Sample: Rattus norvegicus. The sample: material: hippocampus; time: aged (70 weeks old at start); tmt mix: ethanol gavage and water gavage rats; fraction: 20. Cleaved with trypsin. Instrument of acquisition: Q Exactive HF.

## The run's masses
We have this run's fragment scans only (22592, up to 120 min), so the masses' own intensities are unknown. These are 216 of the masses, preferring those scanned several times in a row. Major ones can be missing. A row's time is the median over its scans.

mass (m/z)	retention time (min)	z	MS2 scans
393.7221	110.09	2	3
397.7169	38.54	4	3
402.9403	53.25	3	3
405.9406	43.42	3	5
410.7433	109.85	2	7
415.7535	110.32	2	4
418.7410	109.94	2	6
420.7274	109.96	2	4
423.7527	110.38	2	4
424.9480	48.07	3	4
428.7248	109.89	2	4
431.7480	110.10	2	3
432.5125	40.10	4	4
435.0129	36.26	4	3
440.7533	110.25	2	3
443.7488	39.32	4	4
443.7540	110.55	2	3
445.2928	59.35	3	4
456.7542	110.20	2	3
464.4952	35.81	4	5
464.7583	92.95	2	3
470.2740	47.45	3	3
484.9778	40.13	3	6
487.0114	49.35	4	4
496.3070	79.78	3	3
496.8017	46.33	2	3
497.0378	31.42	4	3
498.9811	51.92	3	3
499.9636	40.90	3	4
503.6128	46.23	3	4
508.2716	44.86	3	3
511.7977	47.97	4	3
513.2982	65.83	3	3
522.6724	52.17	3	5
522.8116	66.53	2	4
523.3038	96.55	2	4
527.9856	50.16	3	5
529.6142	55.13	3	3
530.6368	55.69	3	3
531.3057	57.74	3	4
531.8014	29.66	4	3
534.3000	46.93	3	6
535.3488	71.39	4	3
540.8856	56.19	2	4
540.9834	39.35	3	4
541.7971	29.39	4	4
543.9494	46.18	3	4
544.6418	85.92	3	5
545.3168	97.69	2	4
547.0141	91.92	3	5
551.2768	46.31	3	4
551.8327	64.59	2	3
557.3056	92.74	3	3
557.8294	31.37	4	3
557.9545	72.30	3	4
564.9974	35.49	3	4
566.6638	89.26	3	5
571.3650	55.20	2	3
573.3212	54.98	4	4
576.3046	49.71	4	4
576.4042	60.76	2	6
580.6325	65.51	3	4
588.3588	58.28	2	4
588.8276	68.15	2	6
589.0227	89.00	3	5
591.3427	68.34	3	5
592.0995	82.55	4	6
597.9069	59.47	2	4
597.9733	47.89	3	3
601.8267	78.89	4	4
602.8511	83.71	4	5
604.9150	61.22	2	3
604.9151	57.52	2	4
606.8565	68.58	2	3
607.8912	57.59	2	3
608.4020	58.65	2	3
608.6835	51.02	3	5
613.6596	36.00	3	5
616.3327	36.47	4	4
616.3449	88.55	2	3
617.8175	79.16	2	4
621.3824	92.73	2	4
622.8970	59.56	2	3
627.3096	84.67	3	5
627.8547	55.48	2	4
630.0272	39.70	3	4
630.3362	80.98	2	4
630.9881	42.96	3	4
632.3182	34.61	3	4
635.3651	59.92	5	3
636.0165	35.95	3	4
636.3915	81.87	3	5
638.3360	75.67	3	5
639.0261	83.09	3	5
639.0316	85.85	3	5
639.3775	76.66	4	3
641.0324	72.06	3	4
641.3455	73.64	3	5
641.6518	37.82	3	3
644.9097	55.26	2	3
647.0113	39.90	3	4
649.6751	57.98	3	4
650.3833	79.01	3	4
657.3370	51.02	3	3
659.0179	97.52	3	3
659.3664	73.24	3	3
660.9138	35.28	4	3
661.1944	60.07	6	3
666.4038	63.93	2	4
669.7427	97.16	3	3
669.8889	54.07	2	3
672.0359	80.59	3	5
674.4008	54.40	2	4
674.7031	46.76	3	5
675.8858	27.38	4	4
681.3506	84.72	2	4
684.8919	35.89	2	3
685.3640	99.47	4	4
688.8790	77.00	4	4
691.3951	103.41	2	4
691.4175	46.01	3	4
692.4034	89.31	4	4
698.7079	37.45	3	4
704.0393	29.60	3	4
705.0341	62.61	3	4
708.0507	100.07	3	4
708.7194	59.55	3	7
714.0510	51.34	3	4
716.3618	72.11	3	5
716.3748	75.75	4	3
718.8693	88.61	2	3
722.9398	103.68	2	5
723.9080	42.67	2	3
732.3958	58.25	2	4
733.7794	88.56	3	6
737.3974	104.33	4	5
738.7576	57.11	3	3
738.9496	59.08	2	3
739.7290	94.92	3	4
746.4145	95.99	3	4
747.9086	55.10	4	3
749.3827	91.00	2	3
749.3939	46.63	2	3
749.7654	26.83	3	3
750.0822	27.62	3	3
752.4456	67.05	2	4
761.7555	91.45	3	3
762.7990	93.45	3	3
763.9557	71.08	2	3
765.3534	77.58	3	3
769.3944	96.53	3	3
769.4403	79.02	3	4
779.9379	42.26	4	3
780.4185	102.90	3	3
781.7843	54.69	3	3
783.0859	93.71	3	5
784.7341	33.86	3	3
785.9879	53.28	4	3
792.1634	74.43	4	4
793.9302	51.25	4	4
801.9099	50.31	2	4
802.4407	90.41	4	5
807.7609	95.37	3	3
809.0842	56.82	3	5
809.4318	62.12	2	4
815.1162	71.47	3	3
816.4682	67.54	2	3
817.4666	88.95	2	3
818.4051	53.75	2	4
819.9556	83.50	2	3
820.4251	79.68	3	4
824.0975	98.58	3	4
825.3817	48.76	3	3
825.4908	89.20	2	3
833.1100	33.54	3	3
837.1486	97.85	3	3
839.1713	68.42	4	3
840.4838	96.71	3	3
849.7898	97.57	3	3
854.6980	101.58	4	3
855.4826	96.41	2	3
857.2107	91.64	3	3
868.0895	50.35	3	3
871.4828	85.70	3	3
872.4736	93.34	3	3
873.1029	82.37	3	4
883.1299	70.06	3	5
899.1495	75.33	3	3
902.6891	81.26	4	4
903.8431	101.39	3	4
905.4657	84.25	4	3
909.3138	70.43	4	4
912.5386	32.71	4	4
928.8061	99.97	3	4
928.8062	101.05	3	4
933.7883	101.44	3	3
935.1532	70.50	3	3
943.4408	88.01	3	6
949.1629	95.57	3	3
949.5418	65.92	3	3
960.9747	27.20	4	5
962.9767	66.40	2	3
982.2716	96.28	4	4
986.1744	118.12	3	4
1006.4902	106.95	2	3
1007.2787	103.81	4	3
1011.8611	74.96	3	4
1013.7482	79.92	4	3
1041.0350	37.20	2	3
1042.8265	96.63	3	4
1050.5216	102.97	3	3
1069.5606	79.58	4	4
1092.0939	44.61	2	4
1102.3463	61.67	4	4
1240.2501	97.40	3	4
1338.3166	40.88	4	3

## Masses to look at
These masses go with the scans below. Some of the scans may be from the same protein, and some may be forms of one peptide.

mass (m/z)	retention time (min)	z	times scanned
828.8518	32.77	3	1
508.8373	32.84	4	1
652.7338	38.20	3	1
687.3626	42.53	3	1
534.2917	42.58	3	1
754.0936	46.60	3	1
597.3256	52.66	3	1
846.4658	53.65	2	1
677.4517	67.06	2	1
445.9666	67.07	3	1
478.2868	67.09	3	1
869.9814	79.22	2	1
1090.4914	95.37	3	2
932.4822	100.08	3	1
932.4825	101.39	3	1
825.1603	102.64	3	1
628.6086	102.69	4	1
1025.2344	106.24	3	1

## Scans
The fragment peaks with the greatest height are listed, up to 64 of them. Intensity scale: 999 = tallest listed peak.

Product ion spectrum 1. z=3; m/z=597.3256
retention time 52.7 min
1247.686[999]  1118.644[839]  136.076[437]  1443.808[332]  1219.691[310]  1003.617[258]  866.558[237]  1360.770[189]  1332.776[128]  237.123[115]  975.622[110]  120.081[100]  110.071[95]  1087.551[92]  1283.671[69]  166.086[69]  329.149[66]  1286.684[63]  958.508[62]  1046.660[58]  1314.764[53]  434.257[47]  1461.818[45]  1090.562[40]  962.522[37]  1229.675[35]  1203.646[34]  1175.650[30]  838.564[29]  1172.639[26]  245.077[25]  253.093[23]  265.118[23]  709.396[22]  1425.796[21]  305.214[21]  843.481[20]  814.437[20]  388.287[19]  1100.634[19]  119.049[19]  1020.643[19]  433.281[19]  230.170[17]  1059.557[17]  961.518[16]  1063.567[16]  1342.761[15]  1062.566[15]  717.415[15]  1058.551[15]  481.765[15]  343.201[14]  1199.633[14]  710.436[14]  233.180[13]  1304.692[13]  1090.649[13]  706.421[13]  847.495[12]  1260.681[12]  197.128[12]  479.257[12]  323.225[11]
Matched peaks:
1247.686,b5
1118.644,b4
136.076,imm. Y
1443.808,b7-18
1219.691,a5
1003.617,b3
866.558,b2
1360.770,b6
1332.776,a6
237.123,internal TY-28
975.622,a3
120.081,imm. F
110.071,imm. H
166.086,y1
329.149,y2
434.257,b1
1461.818,b7
1229.675,b5-18
838.564,a2
245.077,internal DE
253.093,internal HD
265.118,internal TY
305.214,whole tag
814.437,internal K[TMTpro]HDE
1100.634,b4-18
1342.761,b6-18
1090.649,a4
Interpretation: [TMTpro]-EK[TMTpro]HDELTYF (secure, 99%)
Source protein: Cystatin-B (Cstb, P01041)

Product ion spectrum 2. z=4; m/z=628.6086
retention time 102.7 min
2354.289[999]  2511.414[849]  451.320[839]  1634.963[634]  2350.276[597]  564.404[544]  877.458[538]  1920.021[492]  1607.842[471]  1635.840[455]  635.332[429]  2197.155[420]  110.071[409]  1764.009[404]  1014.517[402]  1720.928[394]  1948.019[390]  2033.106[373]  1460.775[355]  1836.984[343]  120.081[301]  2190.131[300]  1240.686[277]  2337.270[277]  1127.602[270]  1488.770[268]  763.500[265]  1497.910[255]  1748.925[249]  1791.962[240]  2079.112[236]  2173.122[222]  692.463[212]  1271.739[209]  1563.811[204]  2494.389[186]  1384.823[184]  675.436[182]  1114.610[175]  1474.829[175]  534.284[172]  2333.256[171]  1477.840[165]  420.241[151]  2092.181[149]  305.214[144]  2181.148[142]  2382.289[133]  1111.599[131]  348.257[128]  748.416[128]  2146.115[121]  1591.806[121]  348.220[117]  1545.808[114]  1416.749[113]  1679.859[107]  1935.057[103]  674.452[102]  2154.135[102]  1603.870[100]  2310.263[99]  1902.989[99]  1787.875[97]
Matched peaks: no assignments
Interpretation: no confident match

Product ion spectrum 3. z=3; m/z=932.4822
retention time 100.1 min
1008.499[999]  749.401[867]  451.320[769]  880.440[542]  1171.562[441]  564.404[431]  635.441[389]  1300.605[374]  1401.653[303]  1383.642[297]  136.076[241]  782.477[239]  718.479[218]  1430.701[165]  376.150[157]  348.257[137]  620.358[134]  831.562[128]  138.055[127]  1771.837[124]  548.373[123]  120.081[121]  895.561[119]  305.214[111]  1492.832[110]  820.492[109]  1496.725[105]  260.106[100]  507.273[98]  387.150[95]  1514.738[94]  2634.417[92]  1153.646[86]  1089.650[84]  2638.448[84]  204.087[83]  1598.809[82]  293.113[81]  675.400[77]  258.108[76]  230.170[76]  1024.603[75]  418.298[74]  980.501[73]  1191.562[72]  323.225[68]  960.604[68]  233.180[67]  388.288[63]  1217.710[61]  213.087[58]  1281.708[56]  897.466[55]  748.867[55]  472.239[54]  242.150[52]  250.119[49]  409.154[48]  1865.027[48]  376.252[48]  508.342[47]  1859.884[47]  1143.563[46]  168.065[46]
Matched peaks:
1008.499,b6
749.401,b4
451.320,y1
880.440,b5
1171.562,b7
564.404,y2
635.441,y3
1300.605,b8
1401.653,b9
1383.642,b9-18
136.076,imm. Y
782.477,y4
718.479,y4-64
620.358,b3
831.562,y5-64
1771.837,b12
895.561,y5
305.214,whole tag
1496.725,b10-18
260.106,internal MQ
507.273,b2
387.150,internal QEE
1514.738,b10
1153.646,y7
1089.650,y7-64
293.113,internal YE
258.108,internal QE
1024.603,y6
980.501,a6
960.604,y6-64
1217.710,y8-64
1281.708,y8
472.239,internal ETLQ
242.150,internal LQ
1143.563,a7
Interpretation: [TMTpro]-SDLEMQYETLQEELM[Oxidation]ALK[TMTpro] (secure, 99%)
Source protein: Keratin, type I cytoskeletal 9 (KRT9, P35527, Homo sapiens) (or a close relative), a common contaminant

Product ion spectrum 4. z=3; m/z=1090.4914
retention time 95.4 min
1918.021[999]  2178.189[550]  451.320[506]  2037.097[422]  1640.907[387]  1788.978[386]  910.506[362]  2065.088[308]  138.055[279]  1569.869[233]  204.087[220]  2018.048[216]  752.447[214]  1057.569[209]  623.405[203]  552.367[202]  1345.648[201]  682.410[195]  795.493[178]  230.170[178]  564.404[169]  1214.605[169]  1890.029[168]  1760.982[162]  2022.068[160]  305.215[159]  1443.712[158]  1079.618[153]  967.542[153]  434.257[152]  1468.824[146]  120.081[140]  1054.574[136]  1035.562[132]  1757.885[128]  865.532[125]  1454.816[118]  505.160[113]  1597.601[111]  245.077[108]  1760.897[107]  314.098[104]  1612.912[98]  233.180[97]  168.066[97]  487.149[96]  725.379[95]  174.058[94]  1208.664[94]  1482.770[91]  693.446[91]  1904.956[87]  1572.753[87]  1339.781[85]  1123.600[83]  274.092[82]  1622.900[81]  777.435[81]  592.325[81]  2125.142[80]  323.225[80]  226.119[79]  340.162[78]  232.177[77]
Matched peaks:
451.320,y1
910.506,y5
1057.569,y6
564.404,y2
2022.068,y14-17
305.215,whole tag
120.081,imm. F
1054.574,y15-18^2
505.160,b4
1597.601,b13
487.149,b4-18
174.058,b1
693.446,y3
Interpretation: [Acetyl]-MEDSMDM[Oxidation]DMSPLRPQNYLFGC[Carbamidomethyl]ELK[TMTpro] (outside chance, 35%) / [Acetyl]-MEDSMDMDM[Oxidation]SPLRPQNYLFGC[Carbamidomethyl]ELK[TMTpro] (outside chance, 30%) / [Acetyl]-MEDSM[Oxidation]DMDMSPLRPQNYLFGC[Carbamidomethyl]ELK[TMTpro] (outside chance, 25%)
The doubt is over which residue is modified.
Source protein: Nucleophosmin (Npm1, P13084)

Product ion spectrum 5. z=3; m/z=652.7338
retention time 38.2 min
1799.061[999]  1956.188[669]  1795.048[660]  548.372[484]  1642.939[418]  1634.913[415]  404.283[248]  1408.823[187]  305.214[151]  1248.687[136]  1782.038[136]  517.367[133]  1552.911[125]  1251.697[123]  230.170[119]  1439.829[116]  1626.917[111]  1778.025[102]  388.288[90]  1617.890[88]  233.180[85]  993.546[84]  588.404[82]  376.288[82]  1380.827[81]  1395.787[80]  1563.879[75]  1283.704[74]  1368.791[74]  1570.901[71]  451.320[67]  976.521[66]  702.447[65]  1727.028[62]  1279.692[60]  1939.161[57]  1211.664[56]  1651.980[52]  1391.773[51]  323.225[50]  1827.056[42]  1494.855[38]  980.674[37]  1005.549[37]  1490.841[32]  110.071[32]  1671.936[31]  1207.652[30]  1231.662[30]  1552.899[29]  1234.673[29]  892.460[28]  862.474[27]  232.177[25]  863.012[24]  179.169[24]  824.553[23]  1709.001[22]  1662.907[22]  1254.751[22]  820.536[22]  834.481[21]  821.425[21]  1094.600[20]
Matched peaks:
1956.188,p
548.372,y2
404.283,b1
1408.823,b7
305.214,whole tag
517.367,b2
1552.911,y8
1439.829,y7
588.404,b3
376.288,a1
1380.827,a7
1368.791,y6
451.320,y1
976.521,b6
702.447,b4
980.674,y3
862.474,b5
1254.751,y5
834.481,a5
821.425,internal NC[Carbamidomethyl]NK[TMTpro]
Interpretation: [TMTpro]-VIANC[Carbamidomethyl]NK[TMTpro]PK[TMTpro] (secure, 99%)
Source protein: Diacylglycerol lipase-beta (Daglb, P0C1S9)

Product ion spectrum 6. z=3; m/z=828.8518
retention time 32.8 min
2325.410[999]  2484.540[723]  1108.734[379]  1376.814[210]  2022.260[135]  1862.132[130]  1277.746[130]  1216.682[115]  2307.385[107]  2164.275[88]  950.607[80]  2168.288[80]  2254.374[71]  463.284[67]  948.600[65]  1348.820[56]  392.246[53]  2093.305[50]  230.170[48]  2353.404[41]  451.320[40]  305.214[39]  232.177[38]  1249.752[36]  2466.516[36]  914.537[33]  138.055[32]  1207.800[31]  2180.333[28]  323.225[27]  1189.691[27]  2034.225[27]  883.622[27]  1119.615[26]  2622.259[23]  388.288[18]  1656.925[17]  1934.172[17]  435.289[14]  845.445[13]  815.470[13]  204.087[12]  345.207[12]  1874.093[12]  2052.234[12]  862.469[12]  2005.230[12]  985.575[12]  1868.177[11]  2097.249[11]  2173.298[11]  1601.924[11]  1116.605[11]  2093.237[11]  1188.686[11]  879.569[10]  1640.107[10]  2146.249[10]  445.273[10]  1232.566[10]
Matched peaks:
2484.540,p
1108.734,y4
1376.814,b9
2022.260,y11
1277.746,b8
463.284,b2
1348.820,a9
392.246,b1
2093.305,y12
451.320,y1
305.214,whole tag
1249.752,a8
1207.800,y5
2034.225,b12
883.622,y2
435.289,a2
845.445,b7
815.470,internal PGGGNK[TMTpro]
2005.230,y11-17
1868.177,y9
1601.924,b11
1640.107,y6
445.273,b2-18
Interpretation: [TMTpro]-SAPGGGNK[TMTpro]VPQK[TMTpro]K[TMTpro] (secure, 99%)
Source protein: Nucleophosmin (Npm1, P13084)

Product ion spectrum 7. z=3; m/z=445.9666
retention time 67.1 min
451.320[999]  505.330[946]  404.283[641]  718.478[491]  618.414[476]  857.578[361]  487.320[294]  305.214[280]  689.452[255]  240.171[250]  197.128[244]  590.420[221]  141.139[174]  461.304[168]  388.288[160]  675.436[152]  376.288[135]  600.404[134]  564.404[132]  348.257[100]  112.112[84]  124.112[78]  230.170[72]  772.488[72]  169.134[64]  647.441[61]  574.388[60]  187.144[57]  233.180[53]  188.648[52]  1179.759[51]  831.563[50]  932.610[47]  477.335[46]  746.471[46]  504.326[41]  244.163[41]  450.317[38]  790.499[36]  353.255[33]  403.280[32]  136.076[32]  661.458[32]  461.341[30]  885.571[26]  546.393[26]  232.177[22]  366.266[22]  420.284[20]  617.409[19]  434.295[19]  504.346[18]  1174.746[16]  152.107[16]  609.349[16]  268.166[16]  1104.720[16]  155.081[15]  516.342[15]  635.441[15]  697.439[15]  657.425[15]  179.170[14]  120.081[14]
Matched peaks:
451.320,y1
505.330,b2
404.283,b1
718.478,y4
618.414,b3
857.578,a6
487.320,b2-18
305.214,whole tag
689.452,b4
197.128,internal T[Dehydrated]L
590.420,a3
376.288,a1
600.404,b3-18
564.404,y2
772.488,b5
169.134,internal T[Dehydrated]L-28
647.441,y3
831.563,y5
932.610,y6
477.335,a2
661.458,a4
885.571,b6
546.393,y2-18
434.295,y1-17
268.166,internal LAT[Dehydrated]
155.081,internal AT[Dehydrated]
Interpretation: [TMTpro]-VTLAT[Dehydrated]LK[TMTpro] (probable, 90%)
Source protein: Nucleophosmin (Npm1, P13084)

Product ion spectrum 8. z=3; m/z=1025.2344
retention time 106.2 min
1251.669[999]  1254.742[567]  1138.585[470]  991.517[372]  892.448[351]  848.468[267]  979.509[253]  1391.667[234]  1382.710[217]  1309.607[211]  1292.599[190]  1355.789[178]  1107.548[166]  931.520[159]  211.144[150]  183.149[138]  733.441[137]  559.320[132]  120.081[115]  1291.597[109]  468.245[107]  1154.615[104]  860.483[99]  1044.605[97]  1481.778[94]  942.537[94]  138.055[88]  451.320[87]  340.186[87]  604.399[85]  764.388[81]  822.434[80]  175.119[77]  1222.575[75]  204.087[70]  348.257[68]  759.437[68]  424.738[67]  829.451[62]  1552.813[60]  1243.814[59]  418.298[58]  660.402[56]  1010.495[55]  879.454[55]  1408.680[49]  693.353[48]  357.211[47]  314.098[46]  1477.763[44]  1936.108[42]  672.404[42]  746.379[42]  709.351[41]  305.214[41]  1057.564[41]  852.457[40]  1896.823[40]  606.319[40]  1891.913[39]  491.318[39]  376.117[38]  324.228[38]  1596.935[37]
Matched peaks:
1254.742,y12
1138.585,b7
991.517,b6
892.448,b5
1355.789,y13
931.520,y9
559.320,y5
120.081,imm. F
468.245,internal PLEQ
860.483,y8
1044.605,y10
340.186,internal PLE
764.388,b4
175.119,y1
759.437,y7
693.353,b3
1477.763,b10
1936.108,y18
672.404,y6
746.379,b4-18
305.214,whole tag
606.319,b2
324.228,internal PLL
1596.935,y15
Interpretation: [TMTpro]-WDSAQVFPLEQLTPLLATSLPLSSR (secure, 99%)
Source protein: RBR-type E3 ubiquitin transferase (Rnf31, E9PU29)
Probable co-eluting peptide: [TMTpro]-SVLEDMEDSVLAVMPPDIAAEAQALR, charge 3, m/z 1025.53; its peaks: b2 491.318, b3 604.399, b4 733.441, y8 829.451, b5 848.468, y9 942.537, b6 979.509, y10 1057.564, y11 1154.615, y12 1251.669, y13 1382.710, y14 1481.778, y15 1552.813

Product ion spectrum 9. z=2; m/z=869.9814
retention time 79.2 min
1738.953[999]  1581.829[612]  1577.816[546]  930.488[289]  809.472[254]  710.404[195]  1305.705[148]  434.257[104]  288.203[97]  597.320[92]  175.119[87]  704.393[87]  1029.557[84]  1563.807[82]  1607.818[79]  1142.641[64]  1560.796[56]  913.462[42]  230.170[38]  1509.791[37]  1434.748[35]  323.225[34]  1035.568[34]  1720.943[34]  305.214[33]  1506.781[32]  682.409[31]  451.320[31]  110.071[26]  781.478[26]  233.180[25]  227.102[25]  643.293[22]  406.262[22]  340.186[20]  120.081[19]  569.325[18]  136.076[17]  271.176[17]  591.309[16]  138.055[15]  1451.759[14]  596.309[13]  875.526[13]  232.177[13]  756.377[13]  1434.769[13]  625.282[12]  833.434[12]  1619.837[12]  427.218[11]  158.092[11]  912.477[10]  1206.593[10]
Matched peaks:
1738.953,p
930.488,y8
809.472,b4
710.404,b3
1305.705,y11
434.257,b1
288.203,y2
597.320,b2
175.119,y1
704.393,y6
1029.557,y9
1142.641,y10
913.462,y8-17
1035.568,b6
305.214,whole tag
682.409,a3
781.478,a4
643.293,internal PELSSE
406.262,a1
340.186,internal PEL
569.325,a2
136.076,imm. Y
271.176,y2-17
591.309,y5
1451.759,b10
833.434,y7
427.218,internal PELS
158.092,y1-17
912.477,y8-18
Interpretation: [TMTpro]-EYLVPELSSEIR (secure, 99%)
Source protein: Glutamyl-tRNA(Gln) amidotransferase subunit A, mitochondrial (Qrsl1, Q5FWT5)

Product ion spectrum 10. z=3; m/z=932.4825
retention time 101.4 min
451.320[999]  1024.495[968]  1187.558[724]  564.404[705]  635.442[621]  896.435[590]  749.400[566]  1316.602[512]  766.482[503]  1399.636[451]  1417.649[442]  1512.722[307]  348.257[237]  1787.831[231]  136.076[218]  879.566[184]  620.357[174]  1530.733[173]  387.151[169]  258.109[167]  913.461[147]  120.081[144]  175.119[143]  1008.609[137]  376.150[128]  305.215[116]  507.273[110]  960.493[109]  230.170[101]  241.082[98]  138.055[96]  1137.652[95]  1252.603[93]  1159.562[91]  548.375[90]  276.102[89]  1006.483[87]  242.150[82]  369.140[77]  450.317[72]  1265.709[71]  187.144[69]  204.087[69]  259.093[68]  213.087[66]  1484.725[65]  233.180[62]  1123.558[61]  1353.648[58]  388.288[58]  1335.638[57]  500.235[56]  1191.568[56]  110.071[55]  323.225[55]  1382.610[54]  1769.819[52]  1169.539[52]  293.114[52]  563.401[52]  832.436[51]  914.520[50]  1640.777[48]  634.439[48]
The same precursor as scan 3. A modification may sit on another residue here, which would move the fragments between the two sites. Shared peaks include scan 3's b2, b3, b4, y1, y2 and y3.
Matched peaks:
451.320,y1
1024.495,b6
1187.558,b7
564.404,y2
635.442,y3
896.435,b5
749.400,b4
1316.602,b8
766.482,y4
1399.636,b9-18
1417.649,b9
1512.722,b10-18
1787.831,b12
136.076,imm. Y
879.566,y5
620.357,b3
1530.733,b10
387.151,internal QEE
258.109,internal QE
1008.609,y6
305.215,whole tag
507.273,b2
960.493,b6-64
241.082,internal EE-18
1137.652,y7
1252.603,b8-64
1159.562,a7
276.102,internal M[Oxidation]Q
1006.483,b6-18
242.150,internal LQ
369.140,internal QEE-18
1265.709,y8
259.093,internal EE
1123.558,b7-64
1353.648,b9-64
500.235,internal LQEE
1769.819,b12-18
1169.539,b7-18
293.114,internal YE
832.436,b5-64
1640.777,b11-18
Interpretation: [TMTpro]-SDLEM[Oxidation]QYETLQEELMALK[TMTpro] (secure, 99%)
Source protein: Keratin, type I cytoskeletal 9 (KRT9, P35527, Homo sapiens) (or a close relative), a common contaminant

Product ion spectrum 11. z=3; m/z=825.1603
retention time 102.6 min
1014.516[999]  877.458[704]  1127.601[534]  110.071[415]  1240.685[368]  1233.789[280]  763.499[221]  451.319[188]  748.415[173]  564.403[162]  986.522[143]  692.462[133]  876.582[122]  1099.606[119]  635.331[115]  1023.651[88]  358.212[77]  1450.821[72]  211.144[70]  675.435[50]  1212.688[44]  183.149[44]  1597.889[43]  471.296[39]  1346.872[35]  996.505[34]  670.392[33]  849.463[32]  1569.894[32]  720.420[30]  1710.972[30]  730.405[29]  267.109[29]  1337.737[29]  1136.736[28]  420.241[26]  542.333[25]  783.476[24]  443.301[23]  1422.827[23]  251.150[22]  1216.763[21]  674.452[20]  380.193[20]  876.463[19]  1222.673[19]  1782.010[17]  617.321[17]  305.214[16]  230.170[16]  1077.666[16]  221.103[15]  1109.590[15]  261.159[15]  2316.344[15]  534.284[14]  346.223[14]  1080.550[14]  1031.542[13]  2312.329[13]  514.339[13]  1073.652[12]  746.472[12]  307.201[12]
Matched peaks:
1014.516,b6
877.458,b5
1127.601,b7
110.071,imm. H
1240.685,b8
1233.789,y8
763.499,y4
451.319,y1
748.415,b4
564.403,y2
986.522,a6
692.462,y3
876.582,y5
1099.606,a7
635.331,b3
1023.651,y6
358.212,internal PLF
1450.821,b10
211.144,internal LP
675.435,y3-17
1212.688,a8
183.149,internal LP-28
1597.889,b11
471.296,internal LPLF
1346.872,y9
996.505,b6-18
670.392,internal PLFLAQ
849.463,a5
1569.894,a11
720.420,a4
1710.972,b12
730.405,b4-18
267.109,internal EH
1337.737,b9
1136.736,y7
420.241,b1
542.333,internal PLFLA
1422.827,a10
251.150,internal HL
1216.763,y8-17
674.452,y3-18
380.193,internal IEH
1222.673,b8-18
1782.010,b13
617.321,b3-18
305.214,whole tag
1109.590,b7-18
261.159,internal LF
534.284,b2
746.472,y4-17
Interpretation: [TMTpro]-DNTIEHLLPLFLAQLK[TMTpro] (secure, 99%)
Source protein: Protein phosphatase 2 scaffold subunit A alpha (Ppp2r1a, A0ABK0M661)

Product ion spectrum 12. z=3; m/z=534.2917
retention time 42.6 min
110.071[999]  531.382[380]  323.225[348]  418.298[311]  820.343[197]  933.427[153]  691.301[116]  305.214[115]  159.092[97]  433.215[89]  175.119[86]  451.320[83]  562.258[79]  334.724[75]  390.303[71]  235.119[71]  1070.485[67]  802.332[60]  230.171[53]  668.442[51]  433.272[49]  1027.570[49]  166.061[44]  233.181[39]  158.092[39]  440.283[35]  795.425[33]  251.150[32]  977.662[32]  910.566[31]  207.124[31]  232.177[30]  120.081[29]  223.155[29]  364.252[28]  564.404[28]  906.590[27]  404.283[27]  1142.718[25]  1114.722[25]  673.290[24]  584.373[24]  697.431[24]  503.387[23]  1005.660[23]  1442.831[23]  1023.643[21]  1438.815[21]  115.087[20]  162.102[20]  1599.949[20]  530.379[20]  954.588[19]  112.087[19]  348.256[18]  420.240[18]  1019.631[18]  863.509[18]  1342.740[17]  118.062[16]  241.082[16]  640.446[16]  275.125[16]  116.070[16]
Matched peaks:
110.071,imm. H
531.382,b2
418.298,b1
820.343,y8
933.427,y9
691.301,y7
305.214,whole tag
433.215,y5
175.119,y1
562.258,y6
334.724,b3^2
390.303,a1
1070.485,y10
802.332,y8-18
668.442,b3
158.092,y1-17
251.150,internal IH
910.566,b5
223.155,internal IH-28
673.290,y7-18
503.387,a2
112.087,imm. R-17
640.446,a3
Interpretation: [TMTpro]-IIHLEEEGGSGR (secure, 99%)
Source protein: Diacylglycerol lipase-beta (Daglb, P0C1S9)

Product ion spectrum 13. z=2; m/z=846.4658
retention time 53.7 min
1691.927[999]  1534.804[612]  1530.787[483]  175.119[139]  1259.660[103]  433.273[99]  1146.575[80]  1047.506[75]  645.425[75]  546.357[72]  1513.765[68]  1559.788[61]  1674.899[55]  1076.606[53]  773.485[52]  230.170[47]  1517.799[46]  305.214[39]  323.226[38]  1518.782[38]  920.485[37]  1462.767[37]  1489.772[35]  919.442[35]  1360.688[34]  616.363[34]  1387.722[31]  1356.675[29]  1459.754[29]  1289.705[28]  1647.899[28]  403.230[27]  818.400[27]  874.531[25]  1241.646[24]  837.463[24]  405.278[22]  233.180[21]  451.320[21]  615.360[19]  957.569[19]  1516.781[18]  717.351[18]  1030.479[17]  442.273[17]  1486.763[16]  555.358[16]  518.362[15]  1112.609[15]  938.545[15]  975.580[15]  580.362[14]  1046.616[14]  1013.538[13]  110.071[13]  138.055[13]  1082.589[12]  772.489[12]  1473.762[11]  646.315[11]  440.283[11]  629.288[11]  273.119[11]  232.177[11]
Matched peaks:
1691.927,p
175.119,y1
1259.660,y11
433.273,b1
1146.575,y10
1047.506,y9
645.425,b3
546.357,b2
773.485,b4
305.214,whole tag
919.442,y8
1289.705,b9
403.230,y3
818.400,y7
874.531,b5
1241.646,y11-18
837.463,p-18^2
405.278,a1
957.569,b6-18
717.351,y6
1030.479,y9-17
518.362,a2
975.580,b6
1046.616,b7
646.315,y5
629.288,y5-17
273.119,y2-17
Interpretation: [TMTpro]-QLVQTTANELDR (secure, 99%)
Source protein: Signal transducer and activator of transcription (Stat2, Q5XI26)

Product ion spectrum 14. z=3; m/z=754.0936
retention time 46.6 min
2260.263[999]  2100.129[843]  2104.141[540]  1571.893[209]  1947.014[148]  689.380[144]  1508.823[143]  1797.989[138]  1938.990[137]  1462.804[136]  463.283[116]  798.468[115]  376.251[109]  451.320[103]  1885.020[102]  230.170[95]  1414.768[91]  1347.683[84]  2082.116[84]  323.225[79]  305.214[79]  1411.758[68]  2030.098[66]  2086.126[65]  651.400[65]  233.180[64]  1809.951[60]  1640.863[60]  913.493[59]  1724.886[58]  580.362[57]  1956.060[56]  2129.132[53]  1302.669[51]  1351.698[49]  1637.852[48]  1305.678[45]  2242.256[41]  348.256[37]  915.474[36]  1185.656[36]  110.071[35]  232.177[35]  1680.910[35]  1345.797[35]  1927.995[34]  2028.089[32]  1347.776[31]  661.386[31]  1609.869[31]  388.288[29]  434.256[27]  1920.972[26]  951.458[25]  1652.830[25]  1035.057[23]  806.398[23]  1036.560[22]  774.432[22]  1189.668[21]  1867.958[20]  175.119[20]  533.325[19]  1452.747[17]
Matched peaks:
2260.263,p
1571.893,y8
689.380,b4
1797.989,y10
1462.804,b8
463.283,b2
798.468,y4
376.251,b1
451.320,y1
1885.020,y11
305.214,whole tag
651.400,y3
1809.951,b11
913.493,y5
580.362,y2
348.256,a1
915.474,b6
1680.910,b10
1345.797,y6
1347.776,b7
661.386,a4
1609.869,b9
774.432,internal PEK[TMTpro]D
Interpretation: [TMTpro]-ASPEPEK[TMTpro]DFAEK[TMTpro] (secure, 99%)
Source protein: Zinc finger, MYND-type containing 8 (Zmynd8, A0A8I5XZV4)

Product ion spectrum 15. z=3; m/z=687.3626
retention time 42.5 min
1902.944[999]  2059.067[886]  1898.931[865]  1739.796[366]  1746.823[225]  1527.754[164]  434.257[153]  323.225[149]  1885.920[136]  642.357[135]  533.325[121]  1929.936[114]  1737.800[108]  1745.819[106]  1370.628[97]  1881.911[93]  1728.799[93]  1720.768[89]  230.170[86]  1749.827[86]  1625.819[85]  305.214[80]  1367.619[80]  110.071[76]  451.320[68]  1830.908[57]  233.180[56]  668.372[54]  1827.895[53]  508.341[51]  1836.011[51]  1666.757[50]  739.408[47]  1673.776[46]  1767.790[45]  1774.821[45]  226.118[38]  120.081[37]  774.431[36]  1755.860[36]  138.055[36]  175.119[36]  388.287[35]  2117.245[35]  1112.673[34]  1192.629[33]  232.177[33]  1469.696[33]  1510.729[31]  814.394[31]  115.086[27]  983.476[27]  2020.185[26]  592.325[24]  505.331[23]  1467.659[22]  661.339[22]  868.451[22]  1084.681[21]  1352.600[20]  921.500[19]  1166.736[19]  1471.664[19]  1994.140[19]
Matched peaks:
1527.754,y11
434.257,b1
533.325,b2
305.214,whole tag
451.320,y1
668.372,y3
508.341,y2
739.408,y4
120.081,imm. F
774.431,b5
1192.629,b8
1510.729,y11-17
983.476,y6
505.331,a2
661.339,b9^2
868.451,y5
921.500,b6
Interpretation: [TMTpro]-EVPSGFRDEAC[Carbamidomethyl]GK[TMTpro] (probable, 90%)
Source protein: RBR-type E3 ubiquitin transferase (Rnf31, E9PU29)

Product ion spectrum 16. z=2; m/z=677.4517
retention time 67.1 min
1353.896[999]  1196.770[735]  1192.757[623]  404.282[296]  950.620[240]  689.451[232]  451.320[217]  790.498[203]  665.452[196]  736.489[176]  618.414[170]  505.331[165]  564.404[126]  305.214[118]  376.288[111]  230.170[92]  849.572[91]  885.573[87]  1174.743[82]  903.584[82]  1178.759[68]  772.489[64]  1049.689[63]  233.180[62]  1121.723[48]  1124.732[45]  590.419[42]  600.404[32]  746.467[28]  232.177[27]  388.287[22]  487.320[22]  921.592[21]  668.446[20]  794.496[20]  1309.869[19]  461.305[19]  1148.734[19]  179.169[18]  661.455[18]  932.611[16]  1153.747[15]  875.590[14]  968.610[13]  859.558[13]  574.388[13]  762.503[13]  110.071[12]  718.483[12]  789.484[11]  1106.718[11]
Compared with scan 7, this peptide measures about 18.01 Da heavier. Shared peaks include scan 7's b1, b2, b3, b4, y1 and y2. Moved by the same mass: scan 7's b5 to 790.498, b6 to 903.584, y3 to 665.452, y4 to 736.489, y5 to 849.572.
Matched peaks:
1353.896,p
404.282,b1
950.620,y6
689.451,b4
451.320,y1
790.498,b5
665.452,y3
736.489,y4
618.414,b3
505.331,b2
564.404,y2
305.214,whole tag
376.288,a1
849.572,y5
885.573,b6-18
903.584,b6
772.489,b5-18
590.419,a3
600.404,b3-18
487.320,b2-18
668.446,p-18^2
661.455,a4
932.611,y6-18
875.590,a6
762.503,a5
718.483,y4-18
Interpretation: [TMTpro]-VTLATLK[TMTpro] (secure, 99%)
Source protein: Nucleophosmin (Npm1, P13084)

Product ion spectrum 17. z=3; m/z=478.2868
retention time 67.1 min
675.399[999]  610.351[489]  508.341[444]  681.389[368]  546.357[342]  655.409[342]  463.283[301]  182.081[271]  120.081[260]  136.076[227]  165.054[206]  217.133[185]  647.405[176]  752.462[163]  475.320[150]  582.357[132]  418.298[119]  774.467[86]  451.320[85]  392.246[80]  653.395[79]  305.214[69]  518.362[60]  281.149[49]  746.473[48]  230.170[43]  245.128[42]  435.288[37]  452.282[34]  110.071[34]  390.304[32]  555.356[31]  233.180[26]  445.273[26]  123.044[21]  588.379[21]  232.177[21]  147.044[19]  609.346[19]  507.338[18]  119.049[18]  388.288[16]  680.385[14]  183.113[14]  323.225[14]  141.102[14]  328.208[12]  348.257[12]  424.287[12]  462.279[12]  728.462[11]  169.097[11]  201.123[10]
Matched peaks:
610.351,b3
508.341,y2
681.389,b4
655.409,y3
463.283,b2
120.081,imm. F
217.133,internal PF-28
752.462,y4
582.357,a3
451.320,y1
392.246,b1
653.395,a4
305.214,whole tag
245.128,internal PF
435.288,a2
445.273,b2-18
141.102,internal AP-28
328.208,y3^2
169.097,internal AP
Interpretation: [TMTpro]-SAFAPFGK[TMTpro] (secure, 99%)
Source protein: Nucleolysin TIAR (Tial1, A0A9K3Y710)

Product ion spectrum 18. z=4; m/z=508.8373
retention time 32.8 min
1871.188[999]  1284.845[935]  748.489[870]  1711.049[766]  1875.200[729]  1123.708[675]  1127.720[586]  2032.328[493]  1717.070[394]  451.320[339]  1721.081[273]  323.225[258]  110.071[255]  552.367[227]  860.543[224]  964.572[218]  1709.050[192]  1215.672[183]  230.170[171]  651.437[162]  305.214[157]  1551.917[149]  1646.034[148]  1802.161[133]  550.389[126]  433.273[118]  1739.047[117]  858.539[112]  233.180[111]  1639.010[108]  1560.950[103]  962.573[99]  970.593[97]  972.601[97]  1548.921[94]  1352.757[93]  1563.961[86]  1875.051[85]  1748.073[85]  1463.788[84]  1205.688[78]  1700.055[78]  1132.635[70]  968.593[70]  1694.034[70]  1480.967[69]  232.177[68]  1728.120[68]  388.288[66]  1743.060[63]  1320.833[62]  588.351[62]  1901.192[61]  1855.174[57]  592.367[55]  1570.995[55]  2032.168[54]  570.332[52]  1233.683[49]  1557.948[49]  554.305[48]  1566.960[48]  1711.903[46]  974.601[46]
Matched peaks:
1284.845,b3
748.489,y4
2032.328,p
451.320,y1
552.367,y2
651.437,y3
305.214,whole tag
1480.967,b5
Interpretation: [TMTpro]-K[TMTpro]K[TMTpro]DPVTK[TMTpro] (secure, 99%)
Source protein: Oxysterol-binding protein (Osbp, D4A9D8)

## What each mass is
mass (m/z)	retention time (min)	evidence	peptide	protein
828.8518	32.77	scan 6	[TMTpro]-SAPGGGNK[TMTpro]VPQK[TMTpro]K[TMTpro]	Npm1
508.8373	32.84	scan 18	[TMTpro]-K[TMTpro]K[TMTpro]DPVTK[TMTpro]	Osbp
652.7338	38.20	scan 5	[TMTpro]-VIANC[Carbamidomethyl]NK[TMTpro]PK[TMTpro]	Daglb
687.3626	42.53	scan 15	[TMTpro]-EVPSGFRDEAC[Carbamidomethyl]GK[TMTpro]	Rnf31
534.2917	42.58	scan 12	[TMTpro]-IIHLEEEGGSGR	Daglb
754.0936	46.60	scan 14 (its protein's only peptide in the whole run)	[TMTpro]-ASPEPEK[TMTpro]DFAEK[TMTpro]	Zmynd8 (rests on one peptide)
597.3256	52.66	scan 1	[TMTpro]-EK[TMTpro]HDELTYF	Cstb
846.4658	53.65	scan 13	[TMTpro]-QLVQTTANELDR	Stat2
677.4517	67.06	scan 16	[TMTpro]-VTLATLK[TMTpro]	Npm1
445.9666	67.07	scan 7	[TMTpro]-VTLAT[Dehydrated]LK[TMTpro]	Npm1
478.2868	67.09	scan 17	[TMTpro]-SAFAPFGK[TMTpro]	Tial1
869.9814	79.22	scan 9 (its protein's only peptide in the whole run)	[TMTpro]-EYLVPELSSEIR	Qrsl1 (rests on one peptide)
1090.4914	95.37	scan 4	[Acetyl]-MEDSMDM[Oxidation]DMSPLRPQNYLFGC[Carbamidomethyl]ELK[TMTpro] (site uncertain)	Npm1
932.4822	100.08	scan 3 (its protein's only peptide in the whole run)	[TMTpro]-SDLEMQYETLQEELM[Oxidation]ALK[TMTpro]	KRT9 of Homo sapiens (or a close relative), a contaminant (rests on one peptide)
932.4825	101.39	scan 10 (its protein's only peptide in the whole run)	[TMTpro]-SDLEM[Oxidation]QYETLQEELMALK[TMTpro]	KRT9 of Homo sapiens (or a close relative), a contaminant (rests on one peptide)
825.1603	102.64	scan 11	[TMTpro]-DNTIEHLLPLFLAQLK[TMTpro]	Ppp2r1a
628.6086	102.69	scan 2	no label	-
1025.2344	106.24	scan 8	[TMTpro]-WDSAQVFPLEQLTPLLATSLPLSSR	Rnf31

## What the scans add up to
- Scans 4, 6, 7 and 16: 3 peptides of Nucleophosmin (Npm1, P13084). These scans cover residues 1-24, 74-80 and 143-155 of its 292 residues.
- Scans 5 and 12: 2 peptides of Diacylglycerol lipase-beta (Daglb, P0C1S9). These scans cover residues 515-523 and 594-605 of its 668 residues.
- Scans 8 and 15: 2 peptides of RBR-type E3 ubiquitin transferase (Rnf31, E9PU29). These scans cover residues 22-46 and 966-978 of its 1062 residues.